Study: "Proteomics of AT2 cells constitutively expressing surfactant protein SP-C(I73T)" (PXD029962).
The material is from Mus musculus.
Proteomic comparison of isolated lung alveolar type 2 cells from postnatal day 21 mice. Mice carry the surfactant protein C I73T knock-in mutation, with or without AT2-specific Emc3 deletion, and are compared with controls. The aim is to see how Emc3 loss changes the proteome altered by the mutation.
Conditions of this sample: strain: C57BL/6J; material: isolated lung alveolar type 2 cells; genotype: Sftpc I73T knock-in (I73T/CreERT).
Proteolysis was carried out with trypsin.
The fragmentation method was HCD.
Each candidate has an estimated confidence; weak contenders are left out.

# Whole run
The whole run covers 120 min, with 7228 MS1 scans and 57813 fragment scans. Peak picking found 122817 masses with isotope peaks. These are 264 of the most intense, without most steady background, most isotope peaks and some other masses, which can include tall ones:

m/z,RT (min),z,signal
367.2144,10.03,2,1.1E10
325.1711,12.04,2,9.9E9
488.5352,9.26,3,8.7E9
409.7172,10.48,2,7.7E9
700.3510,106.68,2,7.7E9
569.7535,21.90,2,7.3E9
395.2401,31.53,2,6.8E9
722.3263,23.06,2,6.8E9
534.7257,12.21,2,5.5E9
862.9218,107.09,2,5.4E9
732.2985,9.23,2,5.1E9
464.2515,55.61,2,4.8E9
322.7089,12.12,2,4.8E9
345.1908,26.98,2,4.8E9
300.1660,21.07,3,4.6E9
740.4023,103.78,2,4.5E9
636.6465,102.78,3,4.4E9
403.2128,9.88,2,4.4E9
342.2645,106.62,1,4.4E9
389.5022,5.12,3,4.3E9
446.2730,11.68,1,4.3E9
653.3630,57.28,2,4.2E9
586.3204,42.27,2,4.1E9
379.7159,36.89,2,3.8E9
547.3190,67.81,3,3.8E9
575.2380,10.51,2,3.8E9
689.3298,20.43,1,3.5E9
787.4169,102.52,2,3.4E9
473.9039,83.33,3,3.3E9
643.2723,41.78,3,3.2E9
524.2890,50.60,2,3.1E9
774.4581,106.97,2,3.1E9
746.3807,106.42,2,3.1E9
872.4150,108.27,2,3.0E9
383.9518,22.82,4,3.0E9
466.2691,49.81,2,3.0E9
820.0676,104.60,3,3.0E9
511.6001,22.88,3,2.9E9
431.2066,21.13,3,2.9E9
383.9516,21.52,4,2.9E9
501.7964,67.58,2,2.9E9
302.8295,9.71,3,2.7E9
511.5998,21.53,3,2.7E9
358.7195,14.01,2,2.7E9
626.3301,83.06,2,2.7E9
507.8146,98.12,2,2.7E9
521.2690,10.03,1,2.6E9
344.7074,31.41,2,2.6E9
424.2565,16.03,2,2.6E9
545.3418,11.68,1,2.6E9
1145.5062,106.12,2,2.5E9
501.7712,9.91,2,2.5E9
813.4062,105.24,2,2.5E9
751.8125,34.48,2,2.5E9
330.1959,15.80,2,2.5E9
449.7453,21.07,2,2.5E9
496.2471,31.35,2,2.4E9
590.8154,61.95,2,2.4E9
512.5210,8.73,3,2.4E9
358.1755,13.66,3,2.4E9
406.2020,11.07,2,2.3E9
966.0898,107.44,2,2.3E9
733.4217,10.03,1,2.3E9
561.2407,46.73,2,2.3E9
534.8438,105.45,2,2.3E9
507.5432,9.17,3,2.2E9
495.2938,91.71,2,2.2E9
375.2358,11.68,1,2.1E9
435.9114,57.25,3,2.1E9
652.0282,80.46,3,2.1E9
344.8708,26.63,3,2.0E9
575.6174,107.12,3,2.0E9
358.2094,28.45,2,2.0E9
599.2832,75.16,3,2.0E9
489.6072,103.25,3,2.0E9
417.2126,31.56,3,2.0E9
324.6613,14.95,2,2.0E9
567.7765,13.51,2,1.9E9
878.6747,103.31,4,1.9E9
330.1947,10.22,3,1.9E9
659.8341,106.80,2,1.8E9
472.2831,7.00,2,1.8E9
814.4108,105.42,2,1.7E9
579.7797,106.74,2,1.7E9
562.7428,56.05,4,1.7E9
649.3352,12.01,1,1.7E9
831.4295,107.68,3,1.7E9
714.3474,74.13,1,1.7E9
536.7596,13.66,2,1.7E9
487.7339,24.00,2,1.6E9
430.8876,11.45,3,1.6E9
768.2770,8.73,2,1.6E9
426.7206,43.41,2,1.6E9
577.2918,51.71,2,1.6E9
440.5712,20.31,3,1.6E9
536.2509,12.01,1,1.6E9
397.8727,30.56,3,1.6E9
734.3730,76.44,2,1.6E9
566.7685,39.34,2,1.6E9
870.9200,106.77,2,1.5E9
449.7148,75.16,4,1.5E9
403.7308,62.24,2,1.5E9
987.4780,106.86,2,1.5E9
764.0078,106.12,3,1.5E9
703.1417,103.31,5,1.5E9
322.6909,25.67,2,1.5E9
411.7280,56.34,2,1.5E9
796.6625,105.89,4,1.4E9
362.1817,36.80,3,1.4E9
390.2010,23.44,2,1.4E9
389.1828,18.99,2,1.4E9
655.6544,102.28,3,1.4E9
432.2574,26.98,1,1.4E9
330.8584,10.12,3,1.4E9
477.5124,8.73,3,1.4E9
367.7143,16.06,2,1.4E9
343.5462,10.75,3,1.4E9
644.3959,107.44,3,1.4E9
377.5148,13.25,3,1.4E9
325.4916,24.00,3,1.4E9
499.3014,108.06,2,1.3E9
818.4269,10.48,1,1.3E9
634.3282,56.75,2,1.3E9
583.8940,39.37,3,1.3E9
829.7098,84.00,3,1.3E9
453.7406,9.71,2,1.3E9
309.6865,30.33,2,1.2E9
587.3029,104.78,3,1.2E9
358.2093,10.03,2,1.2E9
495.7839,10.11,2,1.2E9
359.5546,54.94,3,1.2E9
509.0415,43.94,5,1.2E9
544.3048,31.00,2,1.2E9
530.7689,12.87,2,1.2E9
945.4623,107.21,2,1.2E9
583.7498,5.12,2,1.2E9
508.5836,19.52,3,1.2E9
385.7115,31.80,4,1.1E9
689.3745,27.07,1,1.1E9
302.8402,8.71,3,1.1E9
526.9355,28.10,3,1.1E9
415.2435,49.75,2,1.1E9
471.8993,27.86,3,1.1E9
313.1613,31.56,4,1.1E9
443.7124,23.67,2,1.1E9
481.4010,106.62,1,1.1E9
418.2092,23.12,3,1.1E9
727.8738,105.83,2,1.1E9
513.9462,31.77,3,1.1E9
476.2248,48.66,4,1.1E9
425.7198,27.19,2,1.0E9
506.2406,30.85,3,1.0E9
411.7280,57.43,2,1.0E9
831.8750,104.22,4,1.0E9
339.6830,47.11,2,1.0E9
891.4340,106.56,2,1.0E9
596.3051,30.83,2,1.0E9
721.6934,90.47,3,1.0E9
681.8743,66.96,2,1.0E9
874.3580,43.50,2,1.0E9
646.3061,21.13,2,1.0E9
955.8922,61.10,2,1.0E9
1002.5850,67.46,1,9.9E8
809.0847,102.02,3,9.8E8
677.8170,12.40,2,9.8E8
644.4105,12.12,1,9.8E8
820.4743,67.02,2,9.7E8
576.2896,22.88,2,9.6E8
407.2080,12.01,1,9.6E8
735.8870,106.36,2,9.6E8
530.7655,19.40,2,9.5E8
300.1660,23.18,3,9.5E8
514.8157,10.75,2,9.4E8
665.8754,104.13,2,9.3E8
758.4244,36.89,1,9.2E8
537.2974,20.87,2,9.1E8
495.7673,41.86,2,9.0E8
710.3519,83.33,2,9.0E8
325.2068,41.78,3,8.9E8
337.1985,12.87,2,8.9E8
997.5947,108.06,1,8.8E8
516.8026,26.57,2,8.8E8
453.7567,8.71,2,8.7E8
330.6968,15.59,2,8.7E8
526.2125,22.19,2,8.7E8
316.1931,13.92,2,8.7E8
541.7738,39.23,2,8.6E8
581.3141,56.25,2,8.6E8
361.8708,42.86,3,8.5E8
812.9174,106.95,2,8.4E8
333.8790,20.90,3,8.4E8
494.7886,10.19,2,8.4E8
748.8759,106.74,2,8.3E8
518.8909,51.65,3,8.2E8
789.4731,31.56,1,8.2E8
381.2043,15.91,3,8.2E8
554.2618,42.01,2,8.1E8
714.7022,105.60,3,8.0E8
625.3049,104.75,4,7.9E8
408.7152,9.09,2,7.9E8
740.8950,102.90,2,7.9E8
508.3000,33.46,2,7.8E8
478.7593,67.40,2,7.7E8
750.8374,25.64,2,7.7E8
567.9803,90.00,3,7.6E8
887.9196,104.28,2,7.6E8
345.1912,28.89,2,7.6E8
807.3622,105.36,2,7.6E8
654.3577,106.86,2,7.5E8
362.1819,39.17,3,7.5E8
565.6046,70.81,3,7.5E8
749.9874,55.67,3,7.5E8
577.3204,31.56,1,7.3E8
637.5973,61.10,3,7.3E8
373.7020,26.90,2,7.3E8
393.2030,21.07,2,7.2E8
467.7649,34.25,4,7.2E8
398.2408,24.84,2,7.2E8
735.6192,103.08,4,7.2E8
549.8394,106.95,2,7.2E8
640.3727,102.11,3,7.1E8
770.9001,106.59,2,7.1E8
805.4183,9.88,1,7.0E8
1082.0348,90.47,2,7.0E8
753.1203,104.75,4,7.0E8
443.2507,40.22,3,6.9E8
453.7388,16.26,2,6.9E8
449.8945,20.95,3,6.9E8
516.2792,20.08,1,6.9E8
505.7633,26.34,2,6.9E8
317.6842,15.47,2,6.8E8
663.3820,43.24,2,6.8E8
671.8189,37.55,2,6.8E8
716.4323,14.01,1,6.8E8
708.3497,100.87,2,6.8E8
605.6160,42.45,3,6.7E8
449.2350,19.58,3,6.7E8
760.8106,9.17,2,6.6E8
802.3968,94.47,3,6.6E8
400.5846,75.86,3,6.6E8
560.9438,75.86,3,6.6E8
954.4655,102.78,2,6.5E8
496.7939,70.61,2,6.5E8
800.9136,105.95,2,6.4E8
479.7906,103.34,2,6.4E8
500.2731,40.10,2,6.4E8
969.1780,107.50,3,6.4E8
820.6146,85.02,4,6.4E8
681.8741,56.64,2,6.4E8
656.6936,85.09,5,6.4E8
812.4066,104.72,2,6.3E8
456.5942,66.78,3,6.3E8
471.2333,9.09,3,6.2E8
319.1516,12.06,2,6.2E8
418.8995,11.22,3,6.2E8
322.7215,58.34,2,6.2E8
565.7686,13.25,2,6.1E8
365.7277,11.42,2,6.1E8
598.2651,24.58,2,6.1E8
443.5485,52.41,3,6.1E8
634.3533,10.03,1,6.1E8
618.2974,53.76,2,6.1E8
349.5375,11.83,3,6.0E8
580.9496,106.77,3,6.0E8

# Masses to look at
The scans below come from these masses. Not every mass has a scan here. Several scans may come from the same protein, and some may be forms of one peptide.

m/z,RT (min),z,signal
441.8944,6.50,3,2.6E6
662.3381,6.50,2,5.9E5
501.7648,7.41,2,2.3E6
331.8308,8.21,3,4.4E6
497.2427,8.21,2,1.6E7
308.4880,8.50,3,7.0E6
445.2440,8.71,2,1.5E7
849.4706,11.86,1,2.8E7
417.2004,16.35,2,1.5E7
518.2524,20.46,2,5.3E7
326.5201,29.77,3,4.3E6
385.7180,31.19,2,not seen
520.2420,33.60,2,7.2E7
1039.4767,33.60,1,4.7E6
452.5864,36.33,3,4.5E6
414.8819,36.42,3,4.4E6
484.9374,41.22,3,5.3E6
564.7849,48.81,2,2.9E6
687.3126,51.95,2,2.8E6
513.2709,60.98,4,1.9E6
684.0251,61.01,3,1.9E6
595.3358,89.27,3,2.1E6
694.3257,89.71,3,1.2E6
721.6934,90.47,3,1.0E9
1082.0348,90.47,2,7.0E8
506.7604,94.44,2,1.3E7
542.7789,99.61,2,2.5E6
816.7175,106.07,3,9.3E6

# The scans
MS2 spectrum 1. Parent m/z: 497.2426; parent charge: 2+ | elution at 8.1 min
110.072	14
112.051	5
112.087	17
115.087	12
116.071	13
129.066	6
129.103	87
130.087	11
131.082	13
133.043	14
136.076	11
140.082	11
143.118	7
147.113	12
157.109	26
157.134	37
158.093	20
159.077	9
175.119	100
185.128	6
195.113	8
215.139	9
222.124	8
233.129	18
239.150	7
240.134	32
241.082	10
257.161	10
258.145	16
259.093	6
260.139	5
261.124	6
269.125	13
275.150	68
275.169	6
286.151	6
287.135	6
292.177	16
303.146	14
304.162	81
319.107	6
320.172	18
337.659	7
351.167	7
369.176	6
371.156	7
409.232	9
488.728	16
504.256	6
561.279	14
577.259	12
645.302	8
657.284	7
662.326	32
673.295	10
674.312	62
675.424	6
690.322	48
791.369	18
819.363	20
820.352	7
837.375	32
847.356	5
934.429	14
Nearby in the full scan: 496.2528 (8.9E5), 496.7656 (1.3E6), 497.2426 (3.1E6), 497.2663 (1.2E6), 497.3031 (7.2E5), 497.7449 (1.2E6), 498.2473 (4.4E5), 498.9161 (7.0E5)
Likeliest peptide: RYPSGEER, 99%
What each peak is: [(175.119, "y1"), (304.162, "y2"), (674.312, "y6"), (690.322, "b6"), (837.375, "y7"), (662.326, "a6"), (157.109, "y1-H2O"), (158.093, "y1-NH3"), (819.363, "b7"), (233.129, "int. YP-CO"), (791.369, "a7"), (320.172, "b2"), (112.087, "immonium R-NH3"), (292.177, "a2"), (488.728, "prec-NH3++"), (561.279, "b5"), (303.146, "b2-NH3"), (577.259, "y5"), (136.076, "immonium Y"), (673.295, "b6-NH3"), (241.082, "int. EE-H2O"), (820.352, "y7-NH3"), (337.659, "y6++"), (371.156, "int. PSGE"), (657.284, "y6-NH3"), (259.093, "int. EE"), (261.124, "int. YP"), (286.151, "y2-H2O"), (504.256, "b4"), (287.135, "y2-NH3")]

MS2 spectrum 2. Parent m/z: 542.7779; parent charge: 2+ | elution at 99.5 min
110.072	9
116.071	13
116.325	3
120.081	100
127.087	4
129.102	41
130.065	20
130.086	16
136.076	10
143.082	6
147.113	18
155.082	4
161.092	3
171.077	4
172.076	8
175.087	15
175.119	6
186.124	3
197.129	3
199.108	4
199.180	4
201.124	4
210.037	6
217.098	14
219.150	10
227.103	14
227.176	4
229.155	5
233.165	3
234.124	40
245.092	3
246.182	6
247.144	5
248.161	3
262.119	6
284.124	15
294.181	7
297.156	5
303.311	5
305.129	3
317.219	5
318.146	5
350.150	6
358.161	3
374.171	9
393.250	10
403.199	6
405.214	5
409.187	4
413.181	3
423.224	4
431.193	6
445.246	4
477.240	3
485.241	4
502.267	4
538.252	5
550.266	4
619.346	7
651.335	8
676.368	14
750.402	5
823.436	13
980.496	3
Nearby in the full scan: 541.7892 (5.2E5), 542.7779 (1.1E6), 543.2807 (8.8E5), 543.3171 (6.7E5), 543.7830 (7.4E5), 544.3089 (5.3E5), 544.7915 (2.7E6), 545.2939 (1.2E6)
Likeliest peptide: NFFGPEFVK, 99%
What each peak is: [(120.081, "immonium F"), (129.102, "y1-H2O"), (234.124, "a2"), (147.113, "y1"), (130.086, "y1-NH3"), (284.124, "int. GPE"), (227.103, "int. PE"), (676.368, "y6"), (823.436, "y7"), (219.150, "int. FV-CO"), (393.250, "y3"), (374.171, "int. PEF"), (619.346, "y5"), (431.193, "int. FGPE"), (246.182, "y2"), (262.119, "b2"), (247.144, "int. FV"), (229.155, "y2-NH3"), (127.087, "int. GP-CO"), (155.082, "int. GP"), (409.187, "b3"), (199.108, "int. PE-CO"), (245.092, "b2-NH3"), (477.240, "y8-NH3++")]
Another precursor seems to contribute: STFVLDEFK/2 at m/z 543.28, with y2 294.181, y3 423.224, y4 538.252, y5 651.335, y6 750.402

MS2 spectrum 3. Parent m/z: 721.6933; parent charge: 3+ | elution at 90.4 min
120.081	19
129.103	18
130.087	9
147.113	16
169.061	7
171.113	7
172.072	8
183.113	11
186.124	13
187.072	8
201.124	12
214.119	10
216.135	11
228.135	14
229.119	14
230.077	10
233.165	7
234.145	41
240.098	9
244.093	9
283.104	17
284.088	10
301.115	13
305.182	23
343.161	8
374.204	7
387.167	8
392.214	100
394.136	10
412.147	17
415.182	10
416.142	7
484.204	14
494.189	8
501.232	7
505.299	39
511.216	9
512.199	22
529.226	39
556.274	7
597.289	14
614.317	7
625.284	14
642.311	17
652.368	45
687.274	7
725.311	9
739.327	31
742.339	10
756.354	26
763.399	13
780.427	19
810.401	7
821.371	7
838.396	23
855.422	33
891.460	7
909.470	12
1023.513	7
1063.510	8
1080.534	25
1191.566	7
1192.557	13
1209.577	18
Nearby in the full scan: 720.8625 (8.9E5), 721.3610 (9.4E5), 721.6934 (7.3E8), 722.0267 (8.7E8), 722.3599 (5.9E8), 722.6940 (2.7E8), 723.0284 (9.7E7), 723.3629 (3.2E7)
Likeliest peptide: LGEDNINVVEGNEQFISASK, 99%
What each peak is: [(392.214, "y4"), (652.368, "y6"), (234.145, "y2"), (529.226, "b5"), (505.299, "y5"), (855.422, "b8"), (739.327, "b7-NH3"), (756.354, "b7"), (1080.534, "y10"), (838.396, "b8-NH3"), (305.182, "y3"), (512.199, "b5-NH3"), (780.427, "y7"), (120.081, "immonium F"), (1209.577, "y11"), (129.103, "y1-H2O"), (283.104, "int. EGN-H2O"), (642.311, "b6"), (147.113, "y1"), (228.135, "int. NI"), (229.119, "int. VE"), (625.284, "b6-NH3"), (186.124, "int. NV-CO"), (1192.557, "y11-NH3"), (301.115, "int. EGN"), (763.399, "y7-NH3"), (909.470, "y8"), (201.124, "int. IS"), (183.113, "int. IS-H2O"), (216.135, "y2-H2O"), (230.077, "int. DN"), (214.119, "int. NV"), (415.182, "b4"), (511.216, "b5-H2O"), (130.087, "y1-NH3"), (244.093, "int. NE"), (1063.510, "y10-NH3"), (172.072, "int. GN"), (187.072, "int. GE"), (343.161, "int. DNI"), (169.061, "int. GE-H2O"), (891.460, "y8-H2O"), (374.204, "y4-H2O"), (171.113, "b2"), (416.142, "int. GEDN"), (1023.513, "y9"), (614.317, "a6"), (501.232, "a5"), (1191.566, "y11-H2O")]

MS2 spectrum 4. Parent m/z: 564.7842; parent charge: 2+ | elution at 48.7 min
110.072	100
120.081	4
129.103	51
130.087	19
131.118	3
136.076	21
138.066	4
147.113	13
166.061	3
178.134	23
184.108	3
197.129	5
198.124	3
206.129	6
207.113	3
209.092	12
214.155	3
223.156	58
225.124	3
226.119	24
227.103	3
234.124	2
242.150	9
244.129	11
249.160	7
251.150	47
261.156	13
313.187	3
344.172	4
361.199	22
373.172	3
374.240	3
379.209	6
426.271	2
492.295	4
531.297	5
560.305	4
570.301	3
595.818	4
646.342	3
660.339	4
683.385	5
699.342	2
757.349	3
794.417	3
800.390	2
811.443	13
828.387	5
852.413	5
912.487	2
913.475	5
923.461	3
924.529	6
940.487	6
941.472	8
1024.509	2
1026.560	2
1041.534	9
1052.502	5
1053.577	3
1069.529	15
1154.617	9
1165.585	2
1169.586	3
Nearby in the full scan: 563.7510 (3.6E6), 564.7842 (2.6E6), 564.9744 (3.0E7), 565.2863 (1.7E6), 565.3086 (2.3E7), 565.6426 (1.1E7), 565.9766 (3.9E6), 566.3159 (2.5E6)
Likeliest peptide: LYYEGLQDK, 90%
What each peak is: [(129.103, "y1-H2O"), (136.076, "immonium Y"), (130.087, "y1-NH3"), (147.113, "y1"), (244.129, "y2-H2O"), (249.160, "a2"), (852.413, "y7"), (560.305, "y5"), (373.172, "y3-NH3")]

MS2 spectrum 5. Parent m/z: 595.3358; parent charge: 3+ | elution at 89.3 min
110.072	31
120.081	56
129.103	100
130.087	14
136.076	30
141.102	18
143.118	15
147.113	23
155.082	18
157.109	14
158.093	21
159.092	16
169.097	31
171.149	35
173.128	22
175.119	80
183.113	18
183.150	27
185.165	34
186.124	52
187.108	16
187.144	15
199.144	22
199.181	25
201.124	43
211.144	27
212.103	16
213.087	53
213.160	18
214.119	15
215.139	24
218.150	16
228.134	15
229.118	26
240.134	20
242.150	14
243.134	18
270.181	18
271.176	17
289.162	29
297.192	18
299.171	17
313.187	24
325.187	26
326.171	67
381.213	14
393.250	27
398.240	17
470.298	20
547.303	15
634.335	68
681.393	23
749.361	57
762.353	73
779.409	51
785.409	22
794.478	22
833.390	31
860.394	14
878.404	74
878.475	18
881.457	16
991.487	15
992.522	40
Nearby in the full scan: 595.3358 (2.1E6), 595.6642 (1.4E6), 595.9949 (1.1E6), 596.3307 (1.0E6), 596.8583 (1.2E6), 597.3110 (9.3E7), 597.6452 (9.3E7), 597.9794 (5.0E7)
Likeliest peptide: VGLQVVAVK[Carbamidomethyl]APGFGDNR, 35%; else other, 65%
What each peak is: [(129.103, "a2"), (175.119, "y1"), (762.353, "y7"), (120.081, "immonium F"), (833.390, "y8"), (289.162, "y2"), (158.093, "y1-NH3"), (270.181, "b3"), (398.240, "b4"), (299.171, "int. GLQ"), (157.109, "y1-H2O"), (381.213, "b4-NH3")]

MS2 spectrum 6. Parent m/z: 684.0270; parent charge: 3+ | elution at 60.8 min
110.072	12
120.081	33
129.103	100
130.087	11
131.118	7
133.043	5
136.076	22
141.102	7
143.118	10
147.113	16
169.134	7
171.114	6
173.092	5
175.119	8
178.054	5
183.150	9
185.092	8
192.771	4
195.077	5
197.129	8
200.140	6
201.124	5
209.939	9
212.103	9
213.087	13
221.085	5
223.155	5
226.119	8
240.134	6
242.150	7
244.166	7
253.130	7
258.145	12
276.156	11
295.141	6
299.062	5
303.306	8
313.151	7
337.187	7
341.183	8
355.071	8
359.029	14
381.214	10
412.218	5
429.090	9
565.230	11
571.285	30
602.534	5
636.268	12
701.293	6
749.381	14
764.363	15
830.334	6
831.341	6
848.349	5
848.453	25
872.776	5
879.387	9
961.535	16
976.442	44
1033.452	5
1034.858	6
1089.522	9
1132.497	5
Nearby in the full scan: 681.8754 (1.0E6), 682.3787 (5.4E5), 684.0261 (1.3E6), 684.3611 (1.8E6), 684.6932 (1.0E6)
Likeliest peptide: KVGYTAEVLLPDKAC[Carbamidomethyl]EEK, 99%
What each peak is: [(129.103, "y1-H2O"), (976.442, "y8"), (848.453, "b8"), (136.076, "immonium Y"), (147.113, "y1"), (961.535, "b9"), (764.363, "y6"), (749.381, "b7"), (258.145, "y2-H2O"), (636.268, "y5"), (130.087, "y1-NH3"), (276.156, "y2"), (565.230, "y4"), (1089.522, "y9"), (879.387, "y7"), (341.183, "int. PDK"), (701.293, "int. PDKAC[Carbamidomethyl]E"), (133.043, "immonium C(cam)"), (412.218, "int. PDKA")]

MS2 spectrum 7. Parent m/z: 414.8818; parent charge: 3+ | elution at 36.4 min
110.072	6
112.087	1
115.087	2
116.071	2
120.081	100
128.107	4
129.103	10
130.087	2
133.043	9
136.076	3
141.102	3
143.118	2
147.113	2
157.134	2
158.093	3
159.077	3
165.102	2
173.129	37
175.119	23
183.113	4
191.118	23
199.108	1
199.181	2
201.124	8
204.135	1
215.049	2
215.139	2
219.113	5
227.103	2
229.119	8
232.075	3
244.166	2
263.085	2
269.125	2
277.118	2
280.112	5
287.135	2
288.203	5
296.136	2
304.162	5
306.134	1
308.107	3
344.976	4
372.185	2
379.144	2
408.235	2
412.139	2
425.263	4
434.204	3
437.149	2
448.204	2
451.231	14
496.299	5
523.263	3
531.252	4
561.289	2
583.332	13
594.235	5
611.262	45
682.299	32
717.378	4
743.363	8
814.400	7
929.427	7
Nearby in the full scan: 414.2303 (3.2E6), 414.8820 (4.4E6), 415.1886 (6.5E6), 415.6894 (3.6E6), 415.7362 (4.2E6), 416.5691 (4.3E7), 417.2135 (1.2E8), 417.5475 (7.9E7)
Likeliest peptide: TVLDAC[Carbamidomethyl]SAHIR, 99%
What each peak is: [(173.129, "a2"), (175.119, "y1"), (583.332, "y5"), (133.043, "immonium C(cam)"), (201.124, "b2"), (743.363, "y6"), (814.400, "y7"), (929.427, "y8"), (110.072, "immonium H"), (288.203, "y2"), (496.299, "y4"), (183.113, "b2-H2O"), (425.263, "y3"), (158.093, "y1-NH3"), (408.235, "y3-NH3"), (372.185, "y6++"), (296.136, "int. SAH"), (112.087, "immonium R-NH3")]

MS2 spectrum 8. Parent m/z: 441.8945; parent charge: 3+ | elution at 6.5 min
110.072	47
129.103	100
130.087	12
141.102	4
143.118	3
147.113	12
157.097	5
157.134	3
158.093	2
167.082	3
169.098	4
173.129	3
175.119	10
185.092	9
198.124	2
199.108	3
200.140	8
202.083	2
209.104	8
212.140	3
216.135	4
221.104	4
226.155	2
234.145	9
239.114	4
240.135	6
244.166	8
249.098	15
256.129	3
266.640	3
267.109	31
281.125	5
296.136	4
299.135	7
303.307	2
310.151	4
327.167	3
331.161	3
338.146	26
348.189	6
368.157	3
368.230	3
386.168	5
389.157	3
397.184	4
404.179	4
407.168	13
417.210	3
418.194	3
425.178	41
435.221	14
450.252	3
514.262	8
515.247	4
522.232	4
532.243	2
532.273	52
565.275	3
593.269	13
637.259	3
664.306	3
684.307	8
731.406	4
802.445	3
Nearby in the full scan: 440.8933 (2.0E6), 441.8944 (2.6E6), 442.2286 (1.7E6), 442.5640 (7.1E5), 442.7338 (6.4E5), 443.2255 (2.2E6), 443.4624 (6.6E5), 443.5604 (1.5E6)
Likeliest peptide: [Acetyl]-SHASPAAKPSNSK, 99%
What each peak is: [(129.103, "y1-H2O"), (532.273, "y5"), (110.072, "immonium H"), (425.178, "b4"), (267.109, "b2"), (338.146, "b3"), (249.098, "b2-H2O"), (435.221, "y4"), (593.269, "b6"), (407.168, "b4-H2O"), (147.113, "y1"), (130.087, "y1-NH3"), (185.092, "int. SP"), (234.145, "y2"), (514.262, "y5-H2O"), (209.104, "int. HA"), (200.140, "int. AK"), (299.135, "int. PSN"), (240.135, "int. PAA"), (348.189, "y3"), (281.125, "int. PSN-H2O"), (386.168, "int. PSNS"), (157.097, "int. SP-CO"), (522.232, "b5"), (216.135, "y2-H2O"), (169.098, "int. PA"), (731.406, "y7"), (239.114, "a2"), (310.151, "a3"), (141.102, "int. PA-CO"), (296.136, "int. HAS"), (515.247, "y5-NH3"), (397.184, "a4"), (266.640, "y5++"), (331.161, "y3-NH3"), (327.167, "int. ASPA"), (368.230, "int. PAAK"), (167.082, "int. SP-H2O"), (802.445, "y8"), (418.194, "y4-NH3"), (565.275, "a6"), (664.306, "b7"), (417.210, "y4-H2O"), (256.129, "int. ASP"), (450.252, "y9++"), (226.155, "int. KP"), (202.083, "int. SN")]

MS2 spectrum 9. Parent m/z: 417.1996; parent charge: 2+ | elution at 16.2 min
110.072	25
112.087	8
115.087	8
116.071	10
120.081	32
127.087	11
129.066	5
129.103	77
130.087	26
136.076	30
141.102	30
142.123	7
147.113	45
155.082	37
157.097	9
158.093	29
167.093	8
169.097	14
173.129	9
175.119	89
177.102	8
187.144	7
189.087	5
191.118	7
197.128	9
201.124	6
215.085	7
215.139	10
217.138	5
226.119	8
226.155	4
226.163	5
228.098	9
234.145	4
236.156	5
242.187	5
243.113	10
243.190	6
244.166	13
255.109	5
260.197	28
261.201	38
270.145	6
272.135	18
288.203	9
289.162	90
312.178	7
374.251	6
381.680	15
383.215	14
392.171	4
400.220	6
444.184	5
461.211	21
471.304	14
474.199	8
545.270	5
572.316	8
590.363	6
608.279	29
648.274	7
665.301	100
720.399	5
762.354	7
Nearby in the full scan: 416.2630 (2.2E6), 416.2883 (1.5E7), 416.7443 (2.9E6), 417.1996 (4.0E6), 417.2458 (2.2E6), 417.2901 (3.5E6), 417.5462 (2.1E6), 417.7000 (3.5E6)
Likeliest peptide: APGFGDNR, 99%
What each peak is: [(665.301, "y6"), (289.162, "y2"), (175.119, "y1"), (155.082, "int. PG"), (120.081, "immonium F"), (141.102, "a2"), (608.279, "y5"), (158.093, "y1-NH3"), (461.211, "y4"), (272.135, "y2-NH3"), (381.680, "y7++"), (169.097, "b2"), (127.087, "int. PG-CO"), (226.119, "b3"), (474.199, "int. PGFGD"), (112.087, "immonium R-NH3"), (762.354, "y7"), (648.274, "y6-NH3"), (444.184, "y4-NH3")]

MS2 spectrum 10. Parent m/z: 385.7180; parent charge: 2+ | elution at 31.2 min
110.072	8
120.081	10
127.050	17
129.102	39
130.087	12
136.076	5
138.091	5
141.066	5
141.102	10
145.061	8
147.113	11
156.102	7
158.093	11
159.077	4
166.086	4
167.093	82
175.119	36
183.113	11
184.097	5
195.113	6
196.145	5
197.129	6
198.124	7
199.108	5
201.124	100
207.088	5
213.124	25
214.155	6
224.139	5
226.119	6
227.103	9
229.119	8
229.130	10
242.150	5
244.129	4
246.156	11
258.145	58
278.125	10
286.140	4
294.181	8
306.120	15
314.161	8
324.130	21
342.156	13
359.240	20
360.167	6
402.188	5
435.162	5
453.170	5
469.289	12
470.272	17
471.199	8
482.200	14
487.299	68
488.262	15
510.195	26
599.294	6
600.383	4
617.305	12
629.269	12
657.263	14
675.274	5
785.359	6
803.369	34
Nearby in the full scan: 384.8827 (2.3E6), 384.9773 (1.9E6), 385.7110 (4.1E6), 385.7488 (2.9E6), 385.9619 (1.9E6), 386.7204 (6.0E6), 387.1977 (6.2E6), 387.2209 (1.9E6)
Likeliest peptide: none found

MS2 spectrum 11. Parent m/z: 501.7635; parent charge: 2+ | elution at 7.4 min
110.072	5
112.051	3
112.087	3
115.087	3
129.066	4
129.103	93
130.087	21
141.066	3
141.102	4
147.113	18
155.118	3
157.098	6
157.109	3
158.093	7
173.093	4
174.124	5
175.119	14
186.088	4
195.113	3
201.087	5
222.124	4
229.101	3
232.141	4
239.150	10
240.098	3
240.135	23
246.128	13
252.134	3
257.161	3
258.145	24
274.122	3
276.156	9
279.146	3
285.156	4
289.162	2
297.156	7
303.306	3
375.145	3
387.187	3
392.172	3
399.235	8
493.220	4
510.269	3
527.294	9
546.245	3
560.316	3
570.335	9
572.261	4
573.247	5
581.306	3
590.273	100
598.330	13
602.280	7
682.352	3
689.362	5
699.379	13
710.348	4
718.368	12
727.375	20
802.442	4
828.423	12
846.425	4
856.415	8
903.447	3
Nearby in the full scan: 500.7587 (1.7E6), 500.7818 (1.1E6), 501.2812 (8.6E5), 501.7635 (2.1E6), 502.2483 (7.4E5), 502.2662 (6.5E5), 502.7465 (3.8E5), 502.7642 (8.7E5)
Likeliest peptide: VGQKPTC[Carbamidomethyl]GR, 99%
What each peak is: [(590.273, "y5"), (129.103, "a2"), (175.119, "y1"), (718.368, "y6"), (828.423, "y7-H2O"), (158.093, "y1-NH3"), (157.098, "b2"), (573.247, "y5-NH3"), (846.425, "y7"), (572.261, "y5-H2O"), (493.220, "y4"), (186.088, "int. GQ"), (232.141, "y2"), (285.156, "b3"), (257.161, "a3"), (903.447, "y8"), (375.145, "y3-NH3"), (112.087, "immonium R-NH3"), (392.172, "y3"), (157.109, "y1-H2O")]

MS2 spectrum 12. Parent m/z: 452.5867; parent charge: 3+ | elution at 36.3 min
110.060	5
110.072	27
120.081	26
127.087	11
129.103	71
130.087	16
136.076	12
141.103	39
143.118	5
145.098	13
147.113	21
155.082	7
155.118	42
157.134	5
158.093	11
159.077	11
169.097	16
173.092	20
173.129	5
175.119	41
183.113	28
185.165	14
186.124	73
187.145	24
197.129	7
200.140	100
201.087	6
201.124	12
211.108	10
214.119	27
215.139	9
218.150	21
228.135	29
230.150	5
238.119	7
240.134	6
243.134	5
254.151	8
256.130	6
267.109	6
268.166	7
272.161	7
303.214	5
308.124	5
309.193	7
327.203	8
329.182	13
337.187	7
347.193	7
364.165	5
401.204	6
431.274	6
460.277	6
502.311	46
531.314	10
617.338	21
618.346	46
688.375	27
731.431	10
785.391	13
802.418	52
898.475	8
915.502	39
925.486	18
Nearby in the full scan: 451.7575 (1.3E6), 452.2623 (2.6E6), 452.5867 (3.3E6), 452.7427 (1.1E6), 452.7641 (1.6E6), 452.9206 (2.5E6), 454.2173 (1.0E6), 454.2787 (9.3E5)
Likeliest peptide: NINVLNADAQKR, 99%
What each peak is: [(200.140, "a2"), (802.418, "y7"), (502.311, "y4"), (175.119, "y1"), (915.502, "y8"), (228.135, "b2"), (688.375, "y6"), (617.338, "y5"), (785.391, "y7-NH3"), (158.093, "y1-NH3"), (211.108, "b2-NH3"), (327.203, "int. INV"), (898.475, "y8-NH3"), (431.274, "y3"), (303.214, "y2")]
Another precursor seems to contribute: ATISALEAK/2 at m/z 452.26, with y1 147.113, b2 173.092, y2 218.150, y3 347.193, y4 460.277, y5 531.314, y6 618.346, y7 731.431

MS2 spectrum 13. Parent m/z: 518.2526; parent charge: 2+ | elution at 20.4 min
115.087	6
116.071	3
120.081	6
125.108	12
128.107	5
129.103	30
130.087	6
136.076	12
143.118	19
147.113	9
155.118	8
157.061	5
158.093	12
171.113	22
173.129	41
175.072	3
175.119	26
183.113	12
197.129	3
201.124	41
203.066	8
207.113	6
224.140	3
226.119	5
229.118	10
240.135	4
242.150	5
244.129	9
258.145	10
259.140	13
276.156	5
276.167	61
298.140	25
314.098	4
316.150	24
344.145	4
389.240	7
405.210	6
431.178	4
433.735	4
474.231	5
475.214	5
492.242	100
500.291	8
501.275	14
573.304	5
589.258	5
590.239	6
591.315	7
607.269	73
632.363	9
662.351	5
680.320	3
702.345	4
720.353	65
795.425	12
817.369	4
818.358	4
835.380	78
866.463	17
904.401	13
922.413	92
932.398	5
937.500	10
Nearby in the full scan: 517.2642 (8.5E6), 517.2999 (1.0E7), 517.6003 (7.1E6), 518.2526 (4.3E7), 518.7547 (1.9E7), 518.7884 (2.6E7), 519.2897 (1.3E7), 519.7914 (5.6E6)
Likeliest peptide: LSDLDSETR, 99%
What each peak is: [(492.242, "y4"), (922.413, "y8"), (835.380, "y7"), (607.269, "y5"), (720.353, "y6"), (276.167, "y2"), (173.129, "a2"), (201.124, "b2"), (175.119, "y1"), (298.140, "b3-H2O"), (316.150, "b3"), (259.140, "y2-NH3"), (904.401, "y8-H2O"), (158.093, "y1-NH3"), (183.113, "b2-H2O"), (229.118, "int. DL"), (203.066, "int. SD"), (405.210, "y3"), (590.239, "y5-NH3"), (475.214, "y4-NH3"), (474.231, "y4-H2O"), (589.258, "y5-H2O"), (431.178, "int. SDLD"), (817.369, "y7-H2O"), (702.345, "y6-H2O"), (818.358, "y7-NH3"), (344.145, "int. DLD"), (175.072, "int. SD-CO")]

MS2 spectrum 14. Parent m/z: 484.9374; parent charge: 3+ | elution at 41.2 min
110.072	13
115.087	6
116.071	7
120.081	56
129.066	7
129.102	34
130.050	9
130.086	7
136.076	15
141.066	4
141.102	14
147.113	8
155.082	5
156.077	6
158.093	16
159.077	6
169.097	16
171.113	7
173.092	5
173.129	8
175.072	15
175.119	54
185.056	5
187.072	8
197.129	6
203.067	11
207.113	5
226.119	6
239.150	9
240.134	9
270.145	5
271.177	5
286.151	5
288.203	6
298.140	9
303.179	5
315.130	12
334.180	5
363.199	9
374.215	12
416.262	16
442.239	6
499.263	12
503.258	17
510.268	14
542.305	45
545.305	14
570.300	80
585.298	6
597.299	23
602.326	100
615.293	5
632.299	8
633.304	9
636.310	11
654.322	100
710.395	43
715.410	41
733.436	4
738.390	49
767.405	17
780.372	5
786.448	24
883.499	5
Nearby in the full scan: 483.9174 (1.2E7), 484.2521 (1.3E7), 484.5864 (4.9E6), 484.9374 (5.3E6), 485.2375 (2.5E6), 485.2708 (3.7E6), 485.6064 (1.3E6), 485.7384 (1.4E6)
Likeliest peptide: VRGEGAPALGEQLR, 99%
What each peak is: [(602.326, "y5"), (570.300, "b6"), (120.081, "b2-NH3++"), (175.119, "y1"), (738.390, "b8"), (542.305, "a6"), (710.395, "a8"), (715.410, "y6"), (786.448, "y7"), (158.093, "y1-NH3"), (416.262, "y3"), (169.097, "int. AP"), (141.102, "int. AP-CO"), (545.305, "y4"), (510.268, "b11-H2O++"), (499.263, "b5"), (315.130, "int. GEQ"), (240.134, "int. APA"), (239.150, "b2-NH3"), (187.072, "int. GE"), (171.113, "int. LG"), (129.066, "int. GA"), (226.119, "int. GAP"), (159.077, "int. GE-CO"), (288.203, "y2"), (442.239, "b4"), (585.298, "y5-NH3"), (271.177, "y2-NH3"), (334.180, "b7++"), (883.499, "y8")]
Another precursor seems to contribute: DSLGSFSTR/2 at m/z 485.24, with b2 203.067, y3 363.199, y5 597.299, y6 654.322, y7 767.405

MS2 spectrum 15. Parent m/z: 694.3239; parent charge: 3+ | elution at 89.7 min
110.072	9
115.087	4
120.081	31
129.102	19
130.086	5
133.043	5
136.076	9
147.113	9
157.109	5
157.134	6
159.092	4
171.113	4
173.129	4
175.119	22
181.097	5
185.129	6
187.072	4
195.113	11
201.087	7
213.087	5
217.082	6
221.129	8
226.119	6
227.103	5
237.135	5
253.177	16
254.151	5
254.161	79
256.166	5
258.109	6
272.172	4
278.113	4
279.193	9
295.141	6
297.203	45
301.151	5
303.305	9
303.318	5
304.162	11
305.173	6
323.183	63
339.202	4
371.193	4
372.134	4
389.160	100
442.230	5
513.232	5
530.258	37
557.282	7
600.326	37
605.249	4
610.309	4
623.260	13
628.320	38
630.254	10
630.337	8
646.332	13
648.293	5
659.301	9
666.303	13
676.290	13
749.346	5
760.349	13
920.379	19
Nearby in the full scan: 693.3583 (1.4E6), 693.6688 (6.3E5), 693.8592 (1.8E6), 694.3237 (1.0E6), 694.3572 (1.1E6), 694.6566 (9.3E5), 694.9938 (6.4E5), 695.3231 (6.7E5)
Likeliest peptide: LGEAALFSESGVC[Carbamidomethyl]TEPEER, 99%
What each peak is: [(530.258, "y4"), (120.081, "immonium F"), (175.119, "y1"), (920.379, "y7"), (760.349, "y6"), (304.162, "y2"), (659.301, "y5"), (133.043, "immonium C(cam)"), (157.109, "y1-H2O"), (442.230, "b5"), (513.232, "y4-NH3"), (171.113, "b2"), (371.193, "b4")]

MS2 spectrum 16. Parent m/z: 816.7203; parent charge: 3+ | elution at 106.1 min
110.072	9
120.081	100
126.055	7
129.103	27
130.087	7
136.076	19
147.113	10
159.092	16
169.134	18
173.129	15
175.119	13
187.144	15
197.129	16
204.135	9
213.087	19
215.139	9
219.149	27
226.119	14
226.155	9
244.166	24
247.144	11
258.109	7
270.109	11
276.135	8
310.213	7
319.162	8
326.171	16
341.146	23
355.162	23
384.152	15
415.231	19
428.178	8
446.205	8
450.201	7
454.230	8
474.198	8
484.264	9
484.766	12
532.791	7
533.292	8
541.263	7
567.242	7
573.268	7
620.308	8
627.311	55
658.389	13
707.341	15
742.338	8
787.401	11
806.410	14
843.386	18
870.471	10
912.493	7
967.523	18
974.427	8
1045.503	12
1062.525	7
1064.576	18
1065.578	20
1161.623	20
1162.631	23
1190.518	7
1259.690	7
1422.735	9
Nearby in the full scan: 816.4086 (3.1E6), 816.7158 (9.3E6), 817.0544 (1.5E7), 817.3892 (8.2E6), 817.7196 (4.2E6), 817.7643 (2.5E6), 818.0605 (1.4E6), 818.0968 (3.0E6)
Likeliest peptide: FVSPDQLPVEFGGTMTDPDGNPK, 90%
What each peak is: [(120.081, "immonium F"), (627.311, "y6"), (129.103, "y1-H2O"), (219.149, "a2"), (244.166, "y2"), (341.146, "int. PDQ"), (415.231, "y4"), (843.386, "y8"), (326.171, "int. PVE"), (384.152, "int. PDGN"), (270.109, "int. PDG"), (247.144, "b2"), (787.401, "b7"), (147.113, "y1"), (226.155, "y2-H2O"), (742.338, "y7"), (428.178, "int. SPDQ"), (974.427, "y9"), (454.230, "int. PDQL"), (310.213, "int. LPV"), (130.087, "y1-NH3")]

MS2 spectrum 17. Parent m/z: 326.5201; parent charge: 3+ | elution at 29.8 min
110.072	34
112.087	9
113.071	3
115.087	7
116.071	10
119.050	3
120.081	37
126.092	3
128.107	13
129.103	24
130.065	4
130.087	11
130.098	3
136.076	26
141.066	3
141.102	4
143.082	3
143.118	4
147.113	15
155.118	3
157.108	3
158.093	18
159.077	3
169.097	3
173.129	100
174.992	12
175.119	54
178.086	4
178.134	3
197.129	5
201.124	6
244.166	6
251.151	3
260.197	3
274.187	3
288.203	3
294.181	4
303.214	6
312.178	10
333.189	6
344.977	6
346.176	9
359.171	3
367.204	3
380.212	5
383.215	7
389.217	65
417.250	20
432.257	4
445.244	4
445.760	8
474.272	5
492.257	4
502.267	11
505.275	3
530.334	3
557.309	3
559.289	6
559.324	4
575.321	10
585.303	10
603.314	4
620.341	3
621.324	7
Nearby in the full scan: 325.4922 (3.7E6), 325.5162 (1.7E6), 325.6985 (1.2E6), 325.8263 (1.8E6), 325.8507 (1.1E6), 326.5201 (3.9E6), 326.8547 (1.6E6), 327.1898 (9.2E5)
Likeliest peptide: FGIEKEVR, 50%; else other, 50%
What each peak is: [(175.119, "y1"), (120.081, "immonium F"), (158.093, "y1-NH3"), (575.321, "b5"), (112.087, "immonium R-NH3"), (557.309, "b5-H2O"), (157.108, "y1-H2O"), (274.187, "y2")]

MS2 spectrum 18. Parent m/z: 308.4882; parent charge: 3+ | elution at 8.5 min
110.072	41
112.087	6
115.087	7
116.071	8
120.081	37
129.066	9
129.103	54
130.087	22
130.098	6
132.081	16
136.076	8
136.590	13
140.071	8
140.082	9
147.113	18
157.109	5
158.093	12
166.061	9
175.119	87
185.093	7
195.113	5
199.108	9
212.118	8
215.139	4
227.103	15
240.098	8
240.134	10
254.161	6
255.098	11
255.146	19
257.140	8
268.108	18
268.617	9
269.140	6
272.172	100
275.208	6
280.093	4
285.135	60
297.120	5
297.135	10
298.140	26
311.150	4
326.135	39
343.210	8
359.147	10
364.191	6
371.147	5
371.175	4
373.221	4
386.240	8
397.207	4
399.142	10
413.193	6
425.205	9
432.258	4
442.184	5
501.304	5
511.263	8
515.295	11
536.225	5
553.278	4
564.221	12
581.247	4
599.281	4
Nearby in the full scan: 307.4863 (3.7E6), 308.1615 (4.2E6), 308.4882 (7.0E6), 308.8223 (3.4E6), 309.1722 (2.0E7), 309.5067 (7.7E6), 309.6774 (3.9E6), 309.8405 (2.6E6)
Likeliest peptide: KFC[Carbamidomethyl]DTPR, 70%; else other, 30%
What each peak is: [(272.172, "y2"), (175.119, "y1"), (120.081, "immonium F"), (255.146, "y2-NH3"), (136.590, "y2++"), (158.093, "y1-NH3"), (112.087, "immonium R-NH3"), (254.161, "y2-H2O"), (157.109, "y1-H2O"), (373.221, "y3")]

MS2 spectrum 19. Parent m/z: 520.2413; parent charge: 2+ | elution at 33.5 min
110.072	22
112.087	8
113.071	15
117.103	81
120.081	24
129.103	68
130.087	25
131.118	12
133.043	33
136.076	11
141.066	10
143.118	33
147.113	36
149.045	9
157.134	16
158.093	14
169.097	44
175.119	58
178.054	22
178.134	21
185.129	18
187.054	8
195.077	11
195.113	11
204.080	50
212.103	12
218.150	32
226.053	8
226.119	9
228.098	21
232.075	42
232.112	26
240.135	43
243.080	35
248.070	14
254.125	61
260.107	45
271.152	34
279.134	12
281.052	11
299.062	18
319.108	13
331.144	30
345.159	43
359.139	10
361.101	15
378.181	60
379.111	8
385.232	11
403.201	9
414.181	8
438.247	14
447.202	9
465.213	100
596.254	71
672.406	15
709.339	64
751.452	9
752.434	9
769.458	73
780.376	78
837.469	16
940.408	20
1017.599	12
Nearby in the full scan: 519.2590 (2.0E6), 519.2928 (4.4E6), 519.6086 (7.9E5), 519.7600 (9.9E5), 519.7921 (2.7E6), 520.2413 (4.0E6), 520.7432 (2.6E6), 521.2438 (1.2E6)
Likeliest peptide: VC[Carbamidomethyl]ALMSC[Carbamidomethyl]AK, 99%
What each peak is: [(465.213, "y4"), (780.376, "y7"), (596.254, "y5"), (129.103, "y1-H2O"), (709.339, "y6"), (378.181, "y3"), (260.107, "b2"), (345.159, "int. C[Carbamidomethyl]AL"), (147.113, "y1"), (133.043, "immonium C(cam)"), (218.150, "y2"), (331.144, "b3"), (232.112, "a2"), (130.087, "y1-NH3"), (940.408, "y8"), (361.101, "int. MSC[Carbamidomethyl]-H2O"), (319.108, "int. SC[Carbamidomethyl]A"), (447.202, "y4-H2O"), (403.201, "int. ALMS"), (379.111, "int. MSC[Carbamidomethyl]")]

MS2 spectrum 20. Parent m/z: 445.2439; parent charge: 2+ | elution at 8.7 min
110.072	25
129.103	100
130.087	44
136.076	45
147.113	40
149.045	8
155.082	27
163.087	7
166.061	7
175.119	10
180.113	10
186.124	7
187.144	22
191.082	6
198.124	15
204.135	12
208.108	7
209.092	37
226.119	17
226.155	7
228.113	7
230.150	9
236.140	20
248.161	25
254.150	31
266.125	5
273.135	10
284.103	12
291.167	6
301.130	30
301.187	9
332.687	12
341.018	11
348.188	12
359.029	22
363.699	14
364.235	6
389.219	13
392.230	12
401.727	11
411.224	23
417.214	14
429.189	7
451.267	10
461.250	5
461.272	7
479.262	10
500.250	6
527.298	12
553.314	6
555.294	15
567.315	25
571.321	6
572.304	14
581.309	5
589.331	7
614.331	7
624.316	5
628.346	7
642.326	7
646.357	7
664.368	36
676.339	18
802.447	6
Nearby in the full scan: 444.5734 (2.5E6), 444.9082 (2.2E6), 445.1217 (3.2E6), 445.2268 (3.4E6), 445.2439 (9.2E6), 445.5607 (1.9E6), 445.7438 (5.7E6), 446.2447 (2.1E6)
Likeliest peptide: N[Ammonia-loss]KPGVYTK, 75%; else other, 25%
What each peak is: [(129.103, "y1-H2O"), (136.076, "immonium Y"), (130.087, "y1-NH3"), (147.113, "y1"), (209.092, "b2-NH3"), (664.368, "y6"), (254.150, "int. PGV"), (567.315, "y5"), (248.161, "y2"), (411.224, "y3"), (226.119, "b2"), (198.124, "a2"), (417.214, "int. PGVY"), (332.687, "y6++"), (479.262, "b5"), (451.267, "a5"), (230.150, "y2-H2O"), (614.331, "a6"), (642.326, "b6"), (208.108, "b2-H2O"), (646.357, "y6-H2O"), (624.316, "b6-H2O"), (461.250, "b5-H2O")]

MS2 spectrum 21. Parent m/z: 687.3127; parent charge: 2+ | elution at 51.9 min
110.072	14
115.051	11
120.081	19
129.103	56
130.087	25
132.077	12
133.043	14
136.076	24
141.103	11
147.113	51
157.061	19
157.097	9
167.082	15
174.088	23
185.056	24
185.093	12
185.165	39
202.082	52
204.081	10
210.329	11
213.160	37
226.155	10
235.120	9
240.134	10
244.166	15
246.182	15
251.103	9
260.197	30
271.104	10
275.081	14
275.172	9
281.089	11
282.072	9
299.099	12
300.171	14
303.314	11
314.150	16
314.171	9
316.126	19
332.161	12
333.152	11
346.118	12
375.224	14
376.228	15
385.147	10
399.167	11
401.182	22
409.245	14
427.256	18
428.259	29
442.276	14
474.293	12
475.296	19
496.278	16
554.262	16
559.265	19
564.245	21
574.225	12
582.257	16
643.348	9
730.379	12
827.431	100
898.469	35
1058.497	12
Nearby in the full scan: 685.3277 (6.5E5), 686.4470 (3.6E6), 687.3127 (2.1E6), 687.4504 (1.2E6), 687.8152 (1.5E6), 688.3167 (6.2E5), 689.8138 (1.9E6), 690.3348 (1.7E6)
Likeliest peptide: NSNC[Carbamidomethyl]APSFSYVK, 99%
What each peak is: [(827.431, "y7"), (129.103, "y1-H2O"), (202.082, "b2"), (147.113, "y1"), (898.469, "y8"), (130.087, "y1-NH3"), (185.056, "b2-NH3"), (136.076, "immonium Y"), (174.088, "a2"), (316.126, "b3"), (120.081, "immonium F"), (496.278, "y4"), (582.257, "int. PSFSY"), (314.150, "int. PSF-H2O"), (246.182, "y2"), (133.043, "immonium C(cam)"), (409.245, "y3"), (299.099, "b3-NH3"), (1058.497, "y9"), (730.379, "y6"), (346.118, "int. NC[Carbamidomethyl]A"), (332.161, "int. PSF"), (643.348, "y5")]

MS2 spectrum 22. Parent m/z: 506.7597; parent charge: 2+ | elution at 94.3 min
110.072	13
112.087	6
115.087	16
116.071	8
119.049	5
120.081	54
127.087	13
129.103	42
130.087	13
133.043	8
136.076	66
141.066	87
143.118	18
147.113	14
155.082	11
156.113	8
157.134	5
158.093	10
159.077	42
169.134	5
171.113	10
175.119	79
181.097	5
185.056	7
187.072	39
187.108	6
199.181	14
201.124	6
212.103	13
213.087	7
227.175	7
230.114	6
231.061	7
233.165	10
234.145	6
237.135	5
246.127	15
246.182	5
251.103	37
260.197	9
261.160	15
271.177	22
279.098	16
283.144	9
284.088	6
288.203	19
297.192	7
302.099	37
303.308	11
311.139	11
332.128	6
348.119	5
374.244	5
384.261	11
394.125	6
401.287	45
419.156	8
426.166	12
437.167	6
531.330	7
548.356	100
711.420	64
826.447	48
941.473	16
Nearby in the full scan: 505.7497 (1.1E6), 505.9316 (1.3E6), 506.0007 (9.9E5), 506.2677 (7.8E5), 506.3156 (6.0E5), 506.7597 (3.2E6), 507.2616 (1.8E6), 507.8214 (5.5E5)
Likeliest peptide: ADDYFLLR, 99%
What each peak is: [(548.356, "y4"), (175.119, "y1"), (136.076, "immonium Y"), (711.420, "y5"), (120.081, "immonium F"), (826.447, "y6"), (401.287, "y3"), (159.077, "a2"), (187.072, "b2"), (251.103, "int. DY-CO"), (302.099, "b3"), (271.177, "y2-NH3"), (288.203, "y2"), (941.473, "y7"), (279.098, "int. DY"), (261.160, "int. FL"), (199.181, "int. LL-CO"), (426.166, "int. DYF"), (384.261, "y3-NH3"), (311.139, "int. YF"), (158.093, "y1-NH3"), (233.165, "int. FL-CO"), (283.144, "int. YF-CO"), (531.330, "y4-NH3"), (231.061, "int. DD"), (227.175, "int. LL"), (284.088, "b3-H2O"), (112.087, "immonium R-NH3"), (394.125, "int. DDY"), (374.244, "int. FLL")]

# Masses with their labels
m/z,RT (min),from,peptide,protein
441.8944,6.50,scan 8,[Acetyl]-SHASPAAKPSNSK,Ppid
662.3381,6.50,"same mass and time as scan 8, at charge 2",[Acetyl]-SHASPAAKPSNSK,Ppid
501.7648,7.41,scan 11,VGQKPTC[Carbamidomethyl]GR,Ppp1r1b
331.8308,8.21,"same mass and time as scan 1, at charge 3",RYPSGEER,Ndufs8
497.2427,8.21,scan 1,RYPSGEER,Ndufs8
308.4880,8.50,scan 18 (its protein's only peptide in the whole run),KFC[Carbamidomethyl]DTPR (uncertain),"Cspg5, if the peptide is right (rests on one peptide)"
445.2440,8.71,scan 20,N[Ammonia-loss]KPGVYTK (uncertain),"PRSS1 of Bos taurus, a contaminant, if the peptide is right"
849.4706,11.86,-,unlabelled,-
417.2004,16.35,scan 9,APGFGDNR,Hspd1
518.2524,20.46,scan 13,LSDLDSETR,Nudc
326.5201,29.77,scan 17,FGIEKEVR (uncertain),"Hgs, if the peptide is right"
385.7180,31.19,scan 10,unlabelled,-
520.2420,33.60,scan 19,VC[Carbamidomethyl]ALMSC[Carbamidomethyl]AK,Akr1b1
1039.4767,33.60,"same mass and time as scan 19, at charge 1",VC[Carbamidomethyl]ALMSC[Carbamidomethyl]AK,Akr1b1
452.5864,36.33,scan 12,NINVLNADAQKR,Golm1
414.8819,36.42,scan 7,TVLDAC[Carbamidomethyl]SAHIR,Ptpn13
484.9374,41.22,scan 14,VRGEGAPALGEQLR,Spef1
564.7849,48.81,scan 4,LYYEGLQDK,Hgs
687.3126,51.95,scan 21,NSNC[Carbamidomethyl]APSFSYVK,a variant or close relative of Ptpn13
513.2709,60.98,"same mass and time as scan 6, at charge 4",KVGYTAEVLLPDKAC[Carbamidomethyl]EEK,Sec14l4
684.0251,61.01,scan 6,KVGYTAEVLLPDKAC[Carbamidomethyl]EEK,Sec14l4
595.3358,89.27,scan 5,VGLQVVAVK[Carbamidomethyl]APGFGDNR (only a guess),"Hspd1, if the peptide is right"
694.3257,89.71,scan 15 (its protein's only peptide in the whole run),LGEAALFSESGVC[Carbamidomethyl]TEPEER,Uncharacterized protein FLJ45252 homolog (Q6PIU9) (rests on one peptide)
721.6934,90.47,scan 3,LGEDNINVVEGNEQFISASK,"PRSS1 of Bos taurus, a contaminant"
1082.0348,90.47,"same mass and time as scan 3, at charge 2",LGEDNINVVEGNEQFISASK,"PRSS1 of Bos taurus, a contaminant"
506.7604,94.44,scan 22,ADDYFLLR,Sec14l4
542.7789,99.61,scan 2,NFFGPEFVK,Ptpn13
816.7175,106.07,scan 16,FVSPDQLPVEFGGTMTDPDGNPK,Sec14l4

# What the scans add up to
- Scans 2, 7 and 21: 3 peptides of Tyrosine-protein phosphatase non-receptor type 13 (Ptpn13, Q64512) or of its close relatives.
- Scans 6, 16 and 22: 3 peptides of SEC14-like protein 4 (Sec14l4, Q8R0F9). These scans cover residues 33-40, 231-253 and 376-393 of its 403 residues.